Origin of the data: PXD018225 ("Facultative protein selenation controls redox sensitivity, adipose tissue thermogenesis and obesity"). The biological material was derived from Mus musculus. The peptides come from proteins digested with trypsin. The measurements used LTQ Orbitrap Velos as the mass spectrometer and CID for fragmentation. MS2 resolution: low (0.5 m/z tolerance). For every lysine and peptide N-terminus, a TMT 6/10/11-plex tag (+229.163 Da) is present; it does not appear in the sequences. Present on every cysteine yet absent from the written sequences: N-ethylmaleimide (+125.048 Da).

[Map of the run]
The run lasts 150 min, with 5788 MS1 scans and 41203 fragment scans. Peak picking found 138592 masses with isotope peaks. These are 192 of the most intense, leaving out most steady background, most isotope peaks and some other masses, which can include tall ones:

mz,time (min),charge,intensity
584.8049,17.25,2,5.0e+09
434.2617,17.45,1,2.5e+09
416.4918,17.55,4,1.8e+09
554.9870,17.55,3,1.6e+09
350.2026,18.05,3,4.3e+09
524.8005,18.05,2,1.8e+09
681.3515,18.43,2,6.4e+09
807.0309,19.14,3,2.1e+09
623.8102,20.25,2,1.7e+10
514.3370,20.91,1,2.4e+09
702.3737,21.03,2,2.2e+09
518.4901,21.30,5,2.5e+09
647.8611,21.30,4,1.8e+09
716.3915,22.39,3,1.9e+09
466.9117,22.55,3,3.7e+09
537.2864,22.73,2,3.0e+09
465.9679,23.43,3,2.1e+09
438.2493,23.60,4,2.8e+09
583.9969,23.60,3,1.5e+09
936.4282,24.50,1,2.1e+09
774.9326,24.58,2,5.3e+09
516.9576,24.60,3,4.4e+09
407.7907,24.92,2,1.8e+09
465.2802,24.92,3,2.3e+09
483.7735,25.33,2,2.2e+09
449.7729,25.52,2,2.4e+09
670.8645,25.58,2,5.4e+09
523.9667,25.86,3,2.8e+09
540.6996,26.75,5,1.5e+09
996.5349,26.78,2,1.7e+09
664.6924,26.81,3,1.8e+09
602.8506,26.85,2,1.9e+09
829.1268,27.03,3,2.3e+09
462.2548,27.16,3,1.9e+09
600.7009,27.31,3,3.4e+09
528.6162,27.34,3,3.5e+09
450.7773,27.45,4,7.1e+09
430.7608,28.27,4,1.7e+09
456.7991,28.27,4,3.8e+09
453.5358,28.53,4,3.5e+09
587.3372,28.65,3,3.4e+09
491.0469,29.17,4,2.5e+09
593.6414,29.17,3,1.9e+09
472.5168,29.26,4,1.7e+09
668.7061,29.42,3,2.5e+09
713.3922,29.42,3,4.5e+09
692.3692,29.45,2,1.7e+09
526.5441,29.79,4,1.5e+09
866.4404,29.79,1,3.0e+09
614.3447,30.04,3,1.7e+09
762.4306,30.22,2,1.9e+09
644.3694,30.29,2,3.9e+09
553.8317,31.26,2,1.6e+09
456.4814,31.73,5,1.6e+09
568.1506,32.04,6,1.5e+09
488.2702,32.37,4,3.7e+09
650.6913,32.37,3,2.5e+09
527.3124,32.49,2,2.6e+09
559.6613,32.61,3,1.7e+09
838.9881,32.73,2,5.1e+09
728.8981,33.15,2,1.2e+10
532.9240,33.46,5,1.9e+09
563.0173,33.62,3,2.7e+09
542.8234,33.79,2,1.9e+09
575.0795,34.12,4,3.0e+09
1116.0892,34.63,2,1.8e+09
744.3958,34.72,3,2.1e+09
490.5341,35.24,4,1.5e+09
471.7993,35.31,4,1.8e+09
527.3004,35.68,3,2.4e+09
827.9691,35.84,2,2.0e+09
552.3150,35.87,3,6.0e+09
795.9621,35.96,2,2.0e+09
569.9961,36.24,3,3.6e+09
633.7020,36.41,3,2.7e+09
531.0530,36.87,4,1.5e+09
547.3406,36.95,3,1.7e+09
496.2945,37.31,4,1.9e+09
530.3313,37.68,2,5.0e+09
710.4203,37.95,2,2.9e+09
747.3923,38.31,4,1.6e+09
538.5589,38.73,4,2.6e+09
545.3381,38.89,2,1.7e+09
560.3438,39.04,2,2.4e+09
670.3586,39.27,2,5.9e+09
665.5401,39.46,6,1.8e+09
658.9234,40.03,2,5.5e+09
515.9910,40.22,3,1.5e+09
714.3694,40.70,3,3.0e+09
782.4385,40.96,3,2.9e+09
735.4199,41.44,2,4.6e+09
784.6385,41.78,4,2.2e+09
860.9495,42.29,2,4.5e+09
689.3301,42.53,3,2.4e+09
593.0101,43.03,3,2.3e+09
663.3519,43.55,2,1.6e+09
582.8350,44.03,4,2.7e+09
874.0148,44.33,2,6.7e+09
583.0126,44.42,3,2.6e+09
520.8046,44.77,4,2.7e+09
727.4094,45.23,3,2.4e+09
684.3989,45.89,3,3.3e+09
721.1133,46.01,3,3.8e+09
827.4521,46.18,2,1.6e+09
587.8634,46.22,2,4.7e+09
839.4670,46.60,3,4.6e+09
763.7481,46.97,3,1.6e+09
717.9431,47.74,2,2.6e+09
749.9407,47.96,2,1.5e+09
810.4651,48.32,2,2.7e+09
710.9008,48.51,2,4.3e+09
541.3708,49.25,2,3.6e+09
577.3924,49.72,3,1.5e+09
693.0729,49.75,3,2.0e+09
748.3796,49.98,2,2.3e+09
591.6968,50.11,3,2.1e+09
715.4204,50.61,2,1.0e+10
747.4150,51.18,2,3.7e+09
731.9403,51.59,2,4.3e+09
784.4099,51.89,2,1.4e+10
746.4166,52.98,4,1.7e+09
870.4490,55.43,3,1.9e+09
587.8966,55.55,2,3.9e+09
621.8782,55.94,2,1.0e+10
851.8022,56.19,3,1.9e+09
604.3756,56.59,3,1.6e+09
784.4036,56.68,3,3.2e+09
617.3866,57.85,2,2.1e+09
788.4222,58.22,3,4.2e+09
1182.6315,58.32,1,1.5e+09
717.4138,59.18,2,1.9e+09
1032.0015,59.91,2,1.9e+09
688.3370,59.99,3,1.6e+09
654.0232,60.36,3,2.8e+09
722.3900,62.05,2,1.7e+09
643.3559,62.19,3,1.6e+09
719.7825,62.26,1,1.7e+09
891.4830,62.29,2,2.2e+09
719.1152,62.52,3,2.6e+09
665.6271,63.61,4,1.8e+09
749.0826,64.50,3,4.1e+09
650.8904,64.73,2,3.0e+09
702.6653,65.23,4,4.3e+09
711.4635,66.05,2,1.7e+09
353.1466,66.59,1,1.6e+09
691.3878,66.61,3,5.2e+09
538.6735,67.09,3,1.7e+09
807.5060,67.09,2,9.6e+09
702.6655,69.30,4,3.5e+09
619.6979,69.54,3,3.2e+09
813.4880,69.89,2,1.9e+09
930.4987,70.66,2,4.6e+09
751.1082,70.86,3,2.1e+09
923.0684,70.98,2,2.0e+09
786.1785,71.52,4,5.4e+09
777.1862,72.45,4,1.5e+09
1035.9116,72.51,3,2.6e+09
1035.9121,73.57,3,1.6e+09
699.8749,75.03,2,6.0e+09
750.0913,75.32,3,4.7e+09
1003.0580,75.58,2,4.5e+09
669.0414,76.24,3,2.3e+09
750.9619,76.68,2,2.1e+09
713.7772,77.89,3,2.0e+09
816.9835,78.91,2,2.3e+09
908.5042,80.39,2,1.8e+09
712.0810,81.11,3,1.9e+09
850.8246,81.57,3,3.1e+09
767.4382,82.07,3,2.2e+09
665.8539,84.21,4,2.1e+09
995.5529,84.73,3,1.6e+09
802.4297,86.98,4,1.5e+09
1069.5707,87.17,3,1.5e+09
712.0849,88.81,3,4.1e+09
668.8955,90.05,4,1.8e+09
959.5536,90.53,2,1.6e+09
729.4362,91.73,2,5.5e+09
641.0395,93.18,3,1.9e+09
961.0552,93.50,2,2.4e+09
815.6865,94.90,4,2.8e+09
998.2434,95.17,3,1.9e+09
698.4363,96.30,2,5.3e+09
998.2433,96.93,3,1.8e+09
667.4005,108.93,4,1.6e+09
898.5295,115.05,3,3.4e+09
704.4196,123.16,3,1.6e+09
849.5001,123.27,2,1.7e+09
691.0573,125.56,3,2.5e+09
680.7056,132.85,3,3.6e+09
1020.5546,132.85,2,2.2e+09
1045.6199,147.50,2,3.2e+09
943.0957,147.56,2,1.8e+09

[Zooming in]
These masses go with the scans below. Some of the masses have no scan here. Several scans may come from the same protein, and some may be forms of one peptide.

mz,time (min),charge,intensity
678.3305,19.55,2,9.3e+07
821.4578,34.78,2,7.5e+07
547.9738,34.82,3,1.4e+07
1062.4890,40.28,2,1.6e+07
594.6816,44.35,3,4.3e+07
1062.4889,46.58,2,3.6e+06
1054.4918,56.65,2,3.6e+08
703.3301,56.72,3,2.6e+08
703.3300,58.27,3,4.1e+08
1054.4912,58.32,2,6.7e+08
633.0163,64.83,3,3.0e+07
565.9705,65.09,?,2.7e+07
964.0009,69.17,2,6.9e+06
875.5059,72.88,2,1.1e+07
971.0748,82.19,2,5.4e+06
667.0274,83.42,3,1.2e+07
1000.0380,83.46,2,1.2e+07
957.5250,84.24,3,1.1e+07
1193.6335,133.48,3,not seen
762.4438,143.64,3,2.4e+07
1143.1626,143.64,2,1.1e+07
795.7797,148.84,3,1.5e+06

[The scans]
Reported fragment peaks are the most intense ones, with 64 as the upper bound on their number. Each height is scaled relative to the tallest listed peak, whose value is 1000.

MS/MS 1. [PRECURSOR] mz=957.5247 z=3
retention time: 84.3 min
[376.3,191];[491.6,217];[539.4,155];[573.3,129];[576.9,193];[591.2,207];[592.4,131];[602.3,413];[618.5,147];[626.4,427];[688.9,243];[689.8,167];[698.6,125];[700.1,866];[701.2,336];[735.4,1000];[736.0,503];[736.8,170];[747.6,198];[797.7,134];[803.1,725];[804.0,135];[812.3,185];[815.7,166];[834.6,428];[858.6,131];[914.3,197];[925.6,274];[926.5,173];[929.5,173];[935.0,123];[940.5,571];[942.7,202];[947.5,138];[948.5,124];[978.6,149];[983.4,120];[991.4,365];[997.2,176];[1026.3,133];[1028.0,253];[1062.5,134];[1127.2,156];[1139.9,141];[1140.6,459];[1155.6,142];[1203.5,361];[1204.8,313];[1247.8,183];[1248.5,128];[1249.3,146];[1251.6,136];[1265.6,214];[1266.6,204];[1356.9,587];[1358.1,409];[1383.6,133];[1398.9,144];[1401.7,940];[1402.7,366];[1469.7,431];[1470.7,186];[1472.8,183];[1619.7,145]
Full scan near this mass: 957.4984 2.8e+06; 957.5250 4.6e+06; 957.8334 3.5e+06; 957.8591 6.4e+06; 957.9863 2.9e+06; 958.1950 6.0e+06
Peak annotations: y1 = 376.3 | b6++ = 491.6 | b8++ = 576.9 | y8++ = 602.3 | y3 = 618.5 | b9++ = 626.4 | b10++ = 700.1 | b11++ = 735.4 | b13++ = 834.6 | b15++ = 940.5 | y6 = 991.4 | b16++ = 997.2 | b17++ = 1062.5 | b18++ = 1127.2 | y8 = 1203.5 | b9 = 1251.6 | b10 = 1398.9 | y10 = 1401.7 | y10 13C = 1402.7 | b11 = 1469.7 | b11 13C = 1470.7 | y11 = 1472.8 | y12 = 1619.7
Peptide call: QRNPQELGVFAPTPDLMELEK, high, 99%
From: Ras and Rab interactor 2 (Rin2, Q9D684)

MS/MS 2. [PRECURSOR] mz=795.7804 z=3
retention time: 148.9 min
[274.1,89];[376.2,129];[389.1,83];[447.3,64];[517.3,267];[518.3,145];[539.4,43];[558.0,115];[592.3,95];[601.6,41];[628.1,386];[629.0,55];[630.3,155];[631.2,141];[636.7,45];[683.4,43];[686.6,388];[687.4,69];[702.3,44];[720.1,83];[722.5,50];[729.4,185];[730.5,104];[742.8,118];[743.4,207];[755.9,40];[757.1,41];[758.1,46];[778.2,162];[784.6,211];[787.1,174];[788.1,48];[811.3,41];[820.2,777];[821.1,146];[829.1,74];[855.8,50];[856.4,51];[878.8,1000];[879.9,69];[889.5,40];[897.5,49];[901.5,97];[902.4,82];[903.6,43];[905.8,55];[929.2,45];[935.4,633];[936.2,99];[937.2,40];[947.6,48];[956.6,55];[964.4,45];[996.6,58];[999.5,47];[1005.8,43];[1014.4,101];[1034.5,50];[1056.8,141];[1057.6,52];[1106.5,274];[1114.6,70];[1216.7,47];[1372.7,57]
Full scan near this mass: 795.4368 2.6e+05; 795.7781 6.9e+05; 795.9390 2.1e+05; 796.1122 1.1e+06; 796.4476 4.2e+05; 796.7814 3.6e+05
Peak annotations: y2 = 274.1 | y3 = 389.1 | y4 = 517.3 | b10-H2O++ or y12-NH3++ = 628.1 | y5 = 630.3 | b11++ = 686.6 | y6 = 729.4 | y6 13C = 730.5 | b12++ = 742.8 | b13-H2O++ = 784.6 | b14-H2O++ = 820.2 | b14++ = 829.1 | b15++ = 878.8 | y8 = 901.5 | b16++ = 935.4 | y9-H2O = 996.6 | b18++ = 1056.8 | b19++ = 1106.5 | b8 = 1114.6
Peptide call: N[Deamidated]TTPDELLSAVLTAVLQDVR, fairly high, 85%
From: 3-ketoacyl-CoA thiolase A, peroxisomal (Acaa1a, Q921H8)

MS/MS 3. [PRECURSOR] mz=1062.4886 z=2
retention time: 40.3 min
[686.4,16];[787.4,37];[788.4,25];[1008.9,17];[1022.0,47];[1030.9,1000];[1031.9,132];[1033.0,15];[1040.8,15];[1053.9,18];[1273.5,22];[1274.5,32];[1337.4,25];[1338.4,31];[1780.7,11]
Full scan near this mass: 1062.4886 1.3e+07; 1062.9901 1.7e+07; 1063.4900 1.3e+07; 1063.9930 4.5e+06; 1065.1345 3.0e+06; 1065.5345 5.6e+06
Peak annotations: b3 = 686.4 | y12 = 1337.4
Peptide call: DCLTPMGM[Oxidation]TSENVAER, very low, 30%; DCLTPM[Oxidation]GMTSENVAER, very low, 30%
From: 3-ketoacyl-CoA thiolase A, peroxisomal (Acaa1a, Q921H8), if the peptide is right

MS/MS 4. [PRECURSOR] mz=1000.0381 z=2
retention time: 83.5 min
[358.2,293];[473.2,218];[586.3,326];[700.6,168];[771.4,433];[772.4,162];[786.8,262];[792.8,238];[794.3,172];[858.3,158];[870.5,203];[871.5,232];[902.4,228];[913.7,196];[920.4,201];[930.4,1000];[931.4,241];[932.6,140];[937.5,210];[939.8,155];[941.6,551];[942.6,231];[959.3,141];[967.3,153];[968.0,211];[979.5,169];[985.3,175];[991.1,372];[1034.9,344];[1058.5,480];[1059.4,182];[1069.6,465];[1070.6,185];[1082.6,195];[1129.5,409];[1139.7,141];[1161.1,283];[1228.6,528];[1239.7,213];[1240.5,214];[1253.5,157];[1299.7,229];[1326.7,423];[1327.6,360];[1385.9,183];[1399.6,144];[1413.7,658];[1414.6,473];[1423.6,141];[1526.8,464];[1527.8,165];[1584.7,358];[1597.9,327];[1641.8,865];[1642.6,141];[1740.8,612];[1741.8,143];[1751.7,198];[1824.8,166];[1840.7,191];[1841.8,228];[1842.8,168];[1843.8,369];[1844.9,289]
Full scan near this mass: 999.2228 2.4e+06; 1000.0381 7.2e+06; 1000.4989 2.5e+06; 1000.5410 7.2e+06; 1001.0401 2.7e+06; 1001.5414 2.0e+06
Peak annotations: b1 = 358.2 | y5 = 473.2 | y6 = 586.3 | y8 = 771.4 | y8 13C = 772.4 | y9 = 870.5 | a6 = 902.4 | b6 = 930.4 | b6 13C = 931.4 | y10 = 941.6 | y10 13C = 942.6 | p-H2O++ = 991.1 | b7 = 1058.5 | b7 13C = 1059.4 | y11 = 1069.6 | y11 13C = 1070.6 | b8 = 1129.5 | b9 = 1228.6 | y13 = 1239.7 | b10 = 1299.7 | y14 = 1326.7 | y14 13C = 1327.6 | y15 or b11 = 1413.7 | b12 = 1526.8 | b12 13C = 1527.8 | b13 = 1597.9 | y16 = 1641.8 | y16 13C = 1642.6
Peptide call: QCSSGLQAVANIAGGIR, high, 99%
From: 3-ketoacyl-CoA thiolase A, peroxisomal (Acaa1a, Q921H8) (or a close relative)

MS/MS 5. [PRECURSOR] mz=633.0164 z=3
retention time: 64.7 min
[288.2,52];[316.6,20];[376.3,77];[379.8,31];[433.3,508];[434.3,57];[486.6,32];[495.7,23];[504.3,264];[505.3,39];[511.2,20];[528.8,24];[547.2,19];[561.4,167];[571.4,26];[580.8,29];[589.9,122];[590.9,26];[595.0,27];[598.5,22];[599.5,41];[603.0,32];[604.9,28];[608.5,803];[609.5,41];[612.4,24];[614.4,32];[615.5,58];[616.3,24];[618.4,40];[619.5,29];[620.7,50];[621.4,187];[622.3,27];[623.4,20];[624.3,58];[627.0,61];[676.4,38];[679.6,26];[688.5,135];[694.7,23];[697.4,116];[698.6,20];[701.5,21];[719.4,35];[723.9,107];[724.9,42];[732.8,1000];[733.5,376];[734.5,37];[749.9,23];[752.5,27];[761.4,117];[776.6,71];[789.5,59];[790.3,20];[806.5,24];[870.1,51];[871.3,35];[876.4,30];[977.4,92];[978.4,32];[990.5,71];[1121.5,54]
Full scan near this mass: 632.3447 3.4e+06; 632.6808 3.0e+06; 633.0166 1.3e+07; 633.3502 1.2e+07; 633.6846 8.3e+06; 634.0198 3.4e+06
Peak annotations: y1 = 376.3 | y2 = 433.3 | y2 13C = 434.3 | y3 = 504.3 | y3 13C = 505.3 | y8++ = 511.2 | b8++ = 561.4 | b9++ = 589.9 | y4-H2O = 614.4 | b4 = 676.4 | b11-H2O++ = 688.5 | b11++ = 697.4 | y5 = 719.4 | b12-H2O++ = 723.9 | b12++ = 732.8 | b13++ or a5 = 761.4 | y6 = 776.6 | b5 = 789.5 | b5 13C = 790.3 | b6 = 876.4 | b7 = 990.5
Peptide call: IFGELSNMGSQAGK, high, 99%
From: Suprabasin (Sbsn, Q8CIT9)

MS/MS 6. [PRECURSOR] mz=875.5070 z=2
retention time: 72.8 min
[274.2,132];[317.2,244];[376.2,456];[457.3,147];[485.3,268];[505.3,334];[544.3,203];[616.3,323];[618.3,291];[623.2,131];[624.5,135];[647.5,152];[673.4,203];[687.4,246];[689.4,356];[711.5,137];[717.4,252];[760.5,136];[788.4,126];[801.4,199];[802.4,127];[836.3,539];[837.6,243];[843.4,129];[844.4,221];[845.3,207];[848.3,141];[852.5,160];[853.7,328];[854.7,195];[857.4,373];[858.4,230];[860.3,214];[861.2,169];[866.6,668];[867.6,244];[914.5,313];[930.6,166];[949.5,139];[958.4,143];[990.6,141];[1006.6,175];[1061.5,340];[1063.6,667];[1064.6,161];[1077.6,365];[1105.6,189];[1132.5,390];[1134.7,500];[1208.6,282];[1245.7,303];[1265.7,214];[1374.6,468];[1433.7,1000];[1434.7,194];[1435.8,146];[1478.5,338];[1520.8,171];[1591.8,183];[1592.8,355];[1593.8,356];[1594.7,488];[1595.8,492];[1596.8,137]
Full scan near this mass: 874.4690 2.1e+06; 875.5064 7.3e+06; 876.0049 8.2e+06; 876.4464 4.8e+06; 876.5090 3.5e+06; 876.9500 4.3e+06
Peak annotations: b1 = 317.2 | y1 = 376.2 | a3 = 457.3 | b3 = 485.3 | y2 = 505.3 | b4 = 616.3 | y3 = 618.3 | y10-H2O++ = 624.5 | b5 = 687.4 | y4 = 689.4 | y12++ = 717.4 | b7 = 801.4 | b7 13C = 802.4 | y5 = 836.3 | p-H2O++ = 866.6 | b8 = 914.5 | y6 = 949.5 | y7 = 1006.6 | b9 = 1061.5 | y8 = 1063.6 | y8 13C = 1064.6 | b10 = 1132.5 | y9 = 1134.7 | b11 = 1245.7 | y10 = 1265.7 | b12 = 1374.6 | y12 = 1433.7 | y12 13C = 1434.7
Peptide call: SPAMAGGLFAIEK, high, 99%
From: N-acetylgalactosaminyltransferase 7 (Galnt7, Q80VA0)

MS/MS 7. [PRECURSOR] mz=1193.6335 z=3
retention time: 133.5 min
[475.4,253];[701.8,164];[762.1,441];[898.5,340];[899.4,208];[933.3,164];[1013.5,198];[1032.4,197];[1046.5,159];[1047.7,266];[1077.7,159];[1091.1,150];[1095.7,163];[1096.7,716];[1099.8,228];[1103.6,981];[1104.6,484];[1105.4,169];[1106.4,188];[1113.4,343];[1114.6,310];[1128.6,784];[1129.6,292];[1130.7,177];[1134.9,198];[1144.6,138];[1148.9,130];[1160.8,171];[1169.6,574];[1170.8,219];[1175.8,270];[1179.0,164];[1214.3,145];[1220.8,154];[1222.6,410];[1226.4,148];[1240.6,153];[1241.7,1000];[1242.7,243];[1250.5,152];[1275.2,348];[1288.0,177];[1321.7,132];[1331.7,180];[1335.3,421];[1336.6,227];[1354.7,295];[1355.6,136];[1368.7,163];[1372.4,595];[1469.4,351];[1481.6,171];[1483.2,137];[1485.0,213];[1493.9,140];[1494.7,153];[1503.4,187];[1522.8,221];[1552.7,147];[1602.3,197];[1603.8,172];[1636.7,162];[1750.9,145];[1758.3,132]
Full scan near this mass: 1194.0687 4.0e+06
Peak annotations: y2 = 475.4 | y12++ = 762.1 | y6 = 898.5 | y6 13C = 899.4 | b6 = 933.3 | y7 = 1013.5 | b17++ = 1077.7 | b8 = 1103.6 | b8 13C = 1104.6 | b18++ or y18++ = 1113.4 | y8 = 1128.6 | y8 13C = 1129.6 | b19-H2O++ = 1160.8 | b19++ = 1169.6 | b20++ = 1226.4 | y9 = 1241.7 | y9 13C = 1242.7 | y21++ = 1288.0 | b10-NH3 = 1336.6 | y10 = 1354.7 | y10 13C = 1355.6 | b11 = 1481.6 | b25++ = 1503.4 | y12 = 1522.8 | b26++ = 1552.7 | b27++ = 1602.3
Peptide call: DAFLEQAVSYQQFADNPAIIDDPNLVVK, fairly high, 90%
From: Phosphatidate phosphatase LPIN1 (Lpin1, Q91ZP3)

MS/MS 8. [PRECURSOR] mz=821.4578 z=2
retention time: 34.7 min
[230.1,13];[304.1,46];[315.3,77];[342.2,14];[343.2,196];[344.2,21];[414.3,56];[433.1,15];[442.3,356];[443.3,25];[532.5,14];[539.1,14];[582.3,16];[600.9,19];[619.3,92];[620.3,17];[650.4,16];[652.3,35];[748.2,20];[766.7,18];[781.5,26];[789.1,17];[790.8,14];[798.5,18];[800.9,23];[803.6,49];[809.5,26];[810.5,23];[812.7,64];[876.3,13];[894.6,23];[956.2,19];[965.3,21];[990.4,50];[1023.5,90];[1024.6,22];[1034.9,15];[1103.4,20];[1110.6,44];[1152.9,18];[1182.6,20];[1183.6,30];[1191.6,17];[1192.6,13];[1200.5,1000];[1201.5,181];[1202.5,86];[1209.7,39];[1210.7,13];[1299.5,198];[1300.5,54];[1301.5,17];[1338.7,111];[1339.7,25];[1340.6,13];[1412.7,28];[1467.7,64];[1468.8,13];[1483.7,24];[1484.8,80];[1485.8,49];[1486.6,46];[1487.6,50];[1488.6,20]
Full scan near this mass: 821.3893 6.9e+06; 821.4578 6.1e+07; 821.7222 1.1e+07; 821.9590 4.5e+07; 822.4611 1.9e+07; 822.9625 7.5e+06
Peak annotations: y2 = 304.1 | a1 = 315.3 | b1 = 343.2 | a2 = 414.3 | b2 = 442.3 | b2 13C = 443.3 | y5 = 619.3 | y5 13C = 620.3 | b4 = 652.3 | b6 = 894.6 | y8 = 990.4 | b7 = 1023.5 | b7 13C = 1024.6 | b8 = 1110.6 | y10-NH3 = 1183.6 | b9-H2O = 1191.6 | y10 = 1200.5 | y10 13C = 1201.5 | b9 = 1209.7 | b9 13C = 1210.7 | y11 = 1299.5 | y11 13C = 1300.5 | b10 = 1338.7 | b10 13C = 1339.7 | b11 = 1467.7 | b11 13C = 1468.8
Peptide call: LVPLNQESVEER, high, 99%
From: Nuclear pore complex protein Nup93 (Nup93, Q8BJ71)

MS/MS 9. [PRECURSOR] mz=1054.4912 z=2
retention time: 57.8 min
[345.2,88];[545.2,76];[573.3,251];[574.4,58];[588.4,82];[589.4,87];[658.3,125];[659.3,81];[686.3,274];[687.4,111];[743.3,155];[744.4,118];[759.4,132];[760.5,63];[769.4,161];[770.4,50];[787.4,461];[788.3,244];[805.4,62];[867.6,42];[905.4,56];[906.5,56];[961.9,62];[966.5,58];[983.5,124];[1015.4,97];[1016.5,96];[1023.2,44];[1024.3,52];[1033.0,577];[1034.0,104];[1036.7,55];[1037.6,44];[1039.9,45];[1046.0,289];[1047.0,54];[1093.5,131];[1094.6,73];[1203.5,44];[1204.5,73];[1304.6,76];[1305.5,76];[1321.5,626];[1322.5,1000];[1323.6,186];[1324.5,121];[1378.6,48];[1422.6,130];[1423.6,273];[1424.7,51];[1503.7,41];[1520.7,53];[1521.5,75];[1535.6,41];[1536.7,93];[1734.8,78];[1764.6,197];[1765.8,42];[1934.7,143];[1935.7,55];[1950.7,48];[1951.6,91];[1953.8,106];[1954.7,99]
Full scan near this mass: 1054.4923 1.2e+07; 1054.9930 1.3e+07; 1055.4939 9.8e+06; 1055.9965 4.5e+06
Peak annotations: b1 = 345.2 | a2 = 545.2 | b2 = 573.3 | b2 13C = 574.4 | y5 = 588.4 | a3 = 658.3 | b3 = 686.3 | b3 13C = 687.4 | a4 = 759.4 | b4-H2O = 769.4 | b4 = 787.4 | b4 13C = 788.3 | y8 = 905.4 | b6 = 1015.4 | y10 = 1093.5 | y10 13C = 1094.6 | b8 = 1203.5 | y12 = 1321.5 | y13 = 1422.6 | b11-NH3 = 1503.7 | b11 = 1520.7
Peptide call: DCLTPMGMTSENVAER, high, 99%
From: 3-ketoacyl-CoA thiolase A, peroxisomal (Acaa1a, Q921H8)

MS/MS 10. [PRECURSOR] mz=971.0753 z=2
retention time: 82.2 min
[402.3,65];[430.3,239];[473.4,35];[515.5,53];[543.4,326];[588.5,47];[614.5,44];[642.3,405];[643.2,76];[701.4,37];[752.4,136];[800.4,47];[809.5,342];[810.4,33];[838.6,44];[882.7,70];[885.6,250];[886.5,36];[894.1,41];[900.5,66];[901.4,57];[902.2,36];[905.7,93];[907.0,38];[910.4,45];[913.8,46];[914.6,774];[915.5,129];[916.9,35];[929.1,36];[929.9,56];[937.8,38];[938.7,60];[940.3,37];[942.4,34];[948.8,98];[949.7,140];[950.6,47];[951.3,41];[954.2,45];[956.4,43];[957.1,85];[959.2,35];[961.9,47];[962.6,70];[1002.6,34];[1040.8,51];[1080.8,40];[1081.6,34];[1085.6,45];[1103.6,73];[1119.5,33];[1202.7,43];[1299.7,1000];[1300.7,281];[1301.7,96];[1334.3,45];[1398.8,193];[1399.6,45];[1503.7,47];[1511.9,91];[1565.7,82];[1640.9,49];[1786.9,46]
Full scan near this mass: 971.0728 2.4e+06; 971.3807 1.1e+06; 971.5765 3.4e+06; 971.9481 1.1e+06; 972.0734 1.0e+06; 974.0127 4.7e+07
Peak annotations: a2 = 402.3 | b2 = 430.3 | y2 = 473.4 | a3 = 515.5 | b3 = 543.4 | y3 = 588.5 | a4 = 614.5 | b4 = 642.3 | b4 13C = 643.2 | y4 = 701.4 | y5 = 800.4 | b6 = 838.6 | y7 = 1002.6 | y8-H2O = 1085.6 | y8 = 1103.6 | y9 = 1202.7 | y10 = 1299.7 | y10 13C = 1300.7 | y11 = 1398.8 | y12 = 1511.9 | b13 = 1565.7 | y13 = 1640.9
Peptide call: AEIVPVTTTVLDD[Dehydrated]K, medium, 65%; AEIVPVTTTVLD[Dehydrated]DK, very low, 25%
From: 3-ketoacyl-CoA thiolase A, peroxisomal (Acaa1a, Q921H8)

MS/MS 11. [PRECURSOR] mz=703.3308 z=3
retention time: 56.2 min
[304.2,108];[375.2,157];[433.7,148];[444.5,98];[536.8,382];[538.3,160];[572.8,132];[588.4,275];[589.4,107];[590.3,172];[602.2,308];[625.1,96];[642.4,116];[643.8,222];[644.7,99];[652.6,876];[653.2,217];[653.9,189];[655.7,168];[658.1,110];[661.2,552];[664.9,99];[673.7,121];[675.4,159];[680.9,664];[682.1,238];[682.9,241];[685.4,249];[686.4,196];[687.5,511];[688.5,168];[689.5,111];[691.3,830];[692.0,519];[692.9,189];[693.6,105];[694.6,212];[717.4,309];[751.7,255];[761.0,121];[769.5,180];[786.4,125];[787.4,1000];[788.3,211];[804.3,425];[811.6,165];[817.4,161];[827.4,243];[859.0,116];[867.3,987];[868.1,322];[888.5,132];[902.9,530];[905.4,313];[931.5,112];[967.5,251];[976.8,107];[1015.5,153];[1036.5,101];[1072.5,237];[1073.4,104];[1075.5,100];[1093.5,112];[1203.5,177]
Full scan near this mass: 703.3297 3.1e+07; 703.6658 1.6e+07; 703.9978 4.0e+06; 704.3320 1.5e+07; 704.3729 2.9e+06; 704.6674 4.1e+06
Same neutral mass as scan 9, in a different charge state, but 2 min earlier. The peaks in common include that scan's b4, b6, b8, y5, y8 and y10.
Peak annotations: y2 = 304.2 | y3 = 375.2 | y5 = 588.4 | y5 13C = 589.4 | b8++ = 602.2 | b9-H2O++ = 643.8 | b9++ or y12-H2O++ = 652.6 | y12++ = 661.2 | b10-H2O++ = 687.5 | y6 = 717.4 | b11++ = 761.0 | y7-H2O = 786.4 | b4 = 787.4 | b4 13C = 788.3 | y7 = 804.3 | b13++ = 867.3 | b14++ = 902.9 | y8 = 905.4 | b15++ = 967.5 | b6 = 1015.5 | y9 = 1036.5 | b7 = 1072.5 | b7 13C = 1073.4 | y10 = 1093.5 | b8 = 1203.5
Peptide call: DCLTPMGMTSENVAER, high, 99%
From: 3-ketoacyl-CoA thiolase A, peroxisomal (Acaa1a, Q921H8)

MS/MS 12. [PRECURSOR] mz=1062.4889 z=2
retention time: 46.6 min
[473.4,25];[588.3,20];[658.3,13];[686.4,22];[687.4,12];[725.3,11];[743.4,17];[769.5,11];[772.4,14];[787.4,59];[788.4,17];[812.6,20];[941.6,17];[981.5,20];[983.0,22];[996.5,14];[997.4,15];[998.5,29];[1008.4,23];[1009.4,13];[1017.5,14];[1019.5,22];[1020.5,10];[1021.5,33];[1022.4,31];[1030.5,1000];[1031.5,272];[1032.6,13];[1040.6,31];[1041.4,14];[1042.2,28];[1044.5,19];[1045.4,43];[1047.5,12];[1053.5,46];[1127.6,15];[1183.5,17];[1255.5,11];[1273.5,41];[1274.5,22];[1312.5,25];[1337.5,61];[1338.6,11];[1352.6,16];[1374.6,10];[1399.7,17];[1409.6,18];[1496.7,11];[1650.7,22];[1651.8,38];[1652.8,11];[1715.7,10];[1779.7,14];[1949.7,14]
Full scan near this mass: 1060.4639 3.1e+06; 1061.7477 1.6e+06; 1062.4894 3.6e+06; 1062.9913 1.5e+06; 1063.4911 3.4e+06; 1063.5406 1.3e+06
Relative to scan 9, this peptide measures about 16.00 Da heavier. Shared peaks include scan 9's b3 and y5. Shifted by that mass: scan 9's b6 to 1031.5, y12 to 1337.5.
Peak annotations: y5 = 588.3 | b3 = 686.4 | b3 13C = 687.4 | y9-NH3 = 1019.5 | y9-NH3 13C = 1020.5 | b6 = 1031.5 | b6 13C = 1032.6 | p-H2O++ = 1053.5 | y12 = 1337.5 | y12 13C = 1338.6 | b12 = 1650.7
Peptide call: DCLTPM[Oxidation]GMTSENVAER, medium, 65%; DCLTPMGM[Oxidation]TSENVAER, very low, 25%
From: 3-ketoacyl-CoA thiolase A, peroxisomal (Acaa1a, Q921H8)

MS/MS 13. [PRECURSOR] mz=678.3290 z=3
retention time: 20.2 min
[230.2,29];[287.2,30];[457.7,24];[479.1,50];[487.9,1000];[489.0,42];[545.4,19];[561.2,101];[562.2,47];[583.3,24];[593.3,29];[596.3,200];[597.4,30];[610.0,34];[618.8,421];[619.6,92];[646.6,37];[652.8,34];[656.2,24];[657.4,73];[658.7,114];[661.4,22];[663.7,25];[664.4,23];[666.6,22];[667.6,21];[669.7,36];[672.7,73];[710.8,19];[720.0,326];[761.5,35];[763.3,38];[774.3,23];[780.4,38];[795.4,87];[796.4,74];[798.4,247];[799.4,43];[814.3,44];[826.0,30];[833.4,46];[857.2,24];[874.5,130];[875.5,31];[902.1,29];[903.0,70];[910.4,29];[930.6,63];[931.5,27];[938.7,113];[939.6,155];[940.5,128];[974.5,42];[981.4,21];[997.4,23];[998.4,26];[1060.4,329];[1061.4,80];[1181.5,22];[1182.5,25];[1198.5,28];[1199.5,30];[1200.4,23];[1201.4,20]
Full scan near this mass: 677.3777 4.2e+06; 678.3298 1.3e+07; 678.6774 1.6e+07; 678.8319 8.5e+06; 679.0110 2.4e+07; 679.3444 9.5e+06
Peak annotations: nothing assigned
Peptide call: no peptide assigned

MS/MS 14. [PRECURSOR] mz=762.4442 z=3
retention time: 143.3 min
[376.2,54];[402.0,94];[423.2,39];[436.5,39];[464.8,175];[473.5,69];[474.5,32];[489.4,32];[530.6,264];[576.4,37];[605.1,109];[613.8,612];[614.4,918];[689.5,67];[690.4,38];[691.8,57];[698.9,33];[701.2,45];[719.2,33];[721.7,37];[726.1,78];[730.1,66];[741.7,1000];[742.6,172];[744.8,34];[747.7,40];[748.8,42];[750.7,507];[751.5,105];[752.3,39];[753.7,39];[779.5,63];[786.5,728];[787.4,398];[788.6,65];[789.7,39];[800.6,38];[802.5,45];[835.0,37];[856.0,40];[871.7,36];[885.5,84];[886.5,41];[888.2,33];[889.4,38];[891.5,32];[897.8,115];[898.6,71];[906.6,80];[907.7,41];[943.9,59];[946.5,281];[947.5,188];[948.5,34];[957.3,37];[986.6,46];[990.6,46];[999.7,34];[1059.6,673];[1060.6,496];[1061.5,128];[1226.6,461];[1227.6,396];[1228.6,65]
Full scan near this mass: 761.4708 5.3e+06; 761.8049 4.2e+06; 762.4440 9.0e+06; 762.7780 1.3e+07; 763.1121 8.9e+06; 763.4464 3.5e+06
Peak annotations: b5++ = 402.0 | y4 = 489.4 | b8++ = 530.6 | y5 = 576.4 | y11-H2O++ = 605.1 | y11++ = 613.8 | y13++ = 698.9 | b12-H2O++ = 741.7 | b12++ = 750.7 | y7 = 786.5 | y7 13C = 787.4 | b5 = 802.5 | y8 = 885.5 | y8 13C = 886.5 | b7 = 946.5 | b7 13C = 947.5 | y9 = 986.6 | b8 = 1059.6 | b8 13C = 1060.6 | y11 = 1226.6 | y11 13C = 1227.6
Peptide call: IAQFLSGIPE[Methyl]TVPLSTVNR, fairly high, 85%
From: 3-ketoacyl-CoA thiolase A, peroxisomal (Acaa1a, Q921H8) (or a close relative)

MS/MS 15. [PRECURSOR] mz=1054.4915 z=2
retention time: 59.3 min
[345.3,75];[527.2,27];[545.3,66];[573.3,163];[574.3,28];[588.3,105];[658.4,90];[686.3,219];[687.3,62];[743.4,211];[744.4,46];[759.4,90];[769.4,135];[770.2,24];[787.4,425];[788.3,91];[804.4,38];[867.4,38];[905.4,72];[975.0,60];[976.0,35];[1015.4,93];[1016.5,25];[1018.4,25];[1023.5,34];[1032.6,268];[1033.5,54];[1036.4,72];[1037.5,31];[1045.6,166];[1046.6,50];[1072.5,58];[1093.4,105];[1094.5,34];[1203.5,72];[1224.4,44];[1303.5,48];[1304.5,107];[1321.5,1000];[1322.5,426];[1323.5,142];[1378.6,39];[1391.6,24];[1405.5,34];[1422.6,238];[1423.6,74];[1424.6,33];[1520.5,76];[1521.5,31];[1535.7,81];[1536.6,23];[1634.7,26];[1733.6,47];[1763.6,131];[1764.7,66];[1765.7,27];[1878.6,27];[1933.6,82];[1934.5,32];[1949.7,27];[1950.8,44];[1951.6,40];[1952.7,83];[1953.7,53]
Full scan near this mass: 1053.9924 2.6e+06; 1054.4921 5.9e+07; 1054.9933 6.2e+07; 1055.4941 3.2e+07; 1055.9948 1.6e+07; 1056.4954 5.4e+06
Same precursor as scan 9, but 2 min later. Recurring here: scan 9's b6, b8, b11, y5, y8, y10, y12 and y13.
Peak annotations: b1 = 345.3 | a2 = 545.3 | b2 = 573.3 | b2 13C = 574.3 | y5 = 588.3 | a3 = 658.4 | b3 = 686.3 | b3 13C = 687.3 | a4 or y14-H2O++ = 759.4 | b4-H2O = 769.4 | b4-H2O 13C = 770.2 | b4 = 787.4 | b4 13C = 788.3 | y7 = 804.4 | y8 = 905.4 | b6 = 1015.4 | b6 13C = 1016.5 | y9-H2O = 1018.4 | y9 = 1036.4 | y9 13C = 1037.5 | p-H2O++ = 1045.6 | b7 = 1072.5 | y10 = 1093.4 | y10 13C = 1094.5 | b8 = 1203.5 | y11 = 1224.4 | y12-H2O = 1303.5 | b9 = 1304.5 | y12 = 1321.5 | y12 13C = 1322.5 | b10 = 1391.6 | y13-NH3 = 1405.5 | y13 = 1422.6 | y13 13C = 1423.6 | b11 = 1520.5 | b11 13C = 1521.5 | y14 = 1535.7 | y14 13C = 1536.6 | b12 = 1634.7 | b13 = 1733.6 | y15 = 1763.6 | y15 13C = 1764.7 | b15 = 1933.6 | b15 13C = 1934.5
Peptide call: DCLTPMGMTSENVAER, high, 99%
From: 3-ketoacyl-CoA thiolase A, peroxisomal (Acaa1a, Q921H8)

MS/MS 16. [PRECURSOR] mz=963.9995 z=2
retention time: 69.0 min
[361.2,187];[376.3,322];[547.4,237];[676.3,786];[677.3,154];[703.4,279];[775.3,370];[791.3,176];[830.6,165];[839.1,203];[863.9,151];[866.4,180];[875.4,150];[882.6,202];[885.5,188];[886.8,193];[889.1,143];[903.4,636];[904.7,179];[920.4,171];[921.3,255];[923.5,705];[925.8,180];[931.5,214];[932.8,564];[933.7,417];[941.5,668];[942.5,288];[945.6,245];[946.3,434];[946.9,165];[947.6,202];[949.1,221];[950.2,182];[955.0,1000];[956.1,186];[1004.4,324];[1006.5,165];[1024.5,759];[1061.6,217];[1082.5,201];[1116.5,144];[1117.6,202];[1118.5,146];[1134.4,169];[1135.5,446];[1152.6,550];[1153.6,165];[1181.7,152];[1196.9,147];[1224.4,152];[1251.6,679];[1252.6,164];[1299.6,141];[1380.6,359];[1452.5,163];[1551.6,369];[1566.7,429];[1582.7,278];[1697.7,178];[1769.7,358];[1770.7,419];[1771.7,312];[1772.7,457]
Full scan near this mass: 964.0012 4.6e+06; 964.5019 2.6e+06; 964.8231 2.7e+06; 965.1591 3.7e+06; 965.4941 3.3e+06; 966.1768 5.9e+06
Peak annotations: b1 = 361.2 | y1 = 376.3 | b2 = 547.4 | b3 = 676.3 | b3 13C = 677.3 | y3 = 703.4 | b4 = 775.3 | y4 = 866.4 | a5 = 875.4 | b5-H2O = 885.5 | b5 = 903.4 | y5 = 923.5 | p-H2O++ = 955.0 | b6 = 1004.4 | y6-H2O = 1006.5 | y6 = 1024.5 | b7 = 1061.6 | y7-NH3 = 1135.5 | y7 = 1152.6 | y7 13C = 1153.6 | b8 = 1224.4 | y8 = 1251.6 | y8 13C = 1252.6 | y9 = 1380.6 | b9 = 1452.5 | b10 = 1551.6 | y10 = 1566.7
Peptide call: MWEVQTGYCVK, high, 99%
From: Platelet-activating factor acetylhydrolase IB subunit beta (Pafah1b1, P63005)

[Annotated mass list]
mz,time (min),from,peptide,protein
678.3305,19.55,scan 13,no label,-
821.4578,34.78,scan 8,LVPLNQESVEER,Nup93
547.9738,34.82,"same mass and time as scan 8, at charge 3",LVPLNQESVEER,Nup93
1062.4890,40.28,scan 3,DCLTPMGM[Oxidation]TSENVAER (only a guess),"Acaa1a, if the peptide is right"
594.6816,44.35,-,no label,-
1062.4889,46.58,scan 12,DCLTPM[Oxidation]GMTSENVAER (site uncertain),Acaa1a
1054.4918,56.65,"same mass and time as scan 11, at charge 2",DCLTPMGMTSENVAER,Acaa1a
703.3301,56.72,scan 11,DCLTPMGMTSENVAER,Acaa1a
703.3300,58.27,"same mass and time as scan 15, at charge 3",DCLTPMGMTSENVAER,Acaa1a
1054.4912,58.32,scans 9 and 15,DCLTPMGMTSENVAER,Acaa1a
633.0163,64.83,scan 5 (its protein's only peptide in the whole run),IFGELSNMGSQAGK,Sbsn (rests on one peptide)
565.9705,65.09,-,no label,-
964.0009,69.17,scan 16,MWEVQTGYCVK,Pafah1b1
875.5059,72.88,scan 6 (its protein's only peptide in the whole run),SPAMAGGLFAIEK,Galnt7 (rests on one peptide)
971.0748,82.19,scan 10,AEIVPVTTTVLDD[Dehydrated]K (site uncertain),Acaa1a
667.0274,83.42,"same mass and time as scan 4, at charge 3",QCSSGLQAVANIAGGIR,Acaa1a (or a close relative)
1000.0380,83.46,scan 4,QCSSGLQAVANIAGGIR,Acaa1a (or a close relative)
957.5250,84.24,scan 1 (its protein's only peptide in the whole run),QRNPQELGVFAPTPDLMELEK,Rin2 (rests on one peptide)
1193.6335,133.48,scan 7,DAFLEQAVSYQQFADNPAIIDDPNLVVK,Lpin1
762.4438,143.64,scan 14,IAQFLSGIPE[Methyl]TVPLSTVNR,Acaa1a (or a close relative)
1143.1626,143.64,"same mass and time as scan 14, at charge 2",IAQFLSGIPE[Methyl]TVPLSTVNR,Acaa1a (or a close relative)
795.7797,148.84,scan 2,N[Deamidated]TTPDELLSAVLTAVLQDVR,Acaa1a

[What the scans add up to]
- Scans 2, 4, 9, 10, 11, 12, 14 and 15: 5 peptides of 3-ketoacyl-CoA thiolase A, peroxisomal (Acaa1a, Q921H8). These scans cover residues 58-77, 103-138, 176-191 and 221-234 of its 424 residues. 2 of the peptides could also come from a close relative. Scan 3 may belong here too.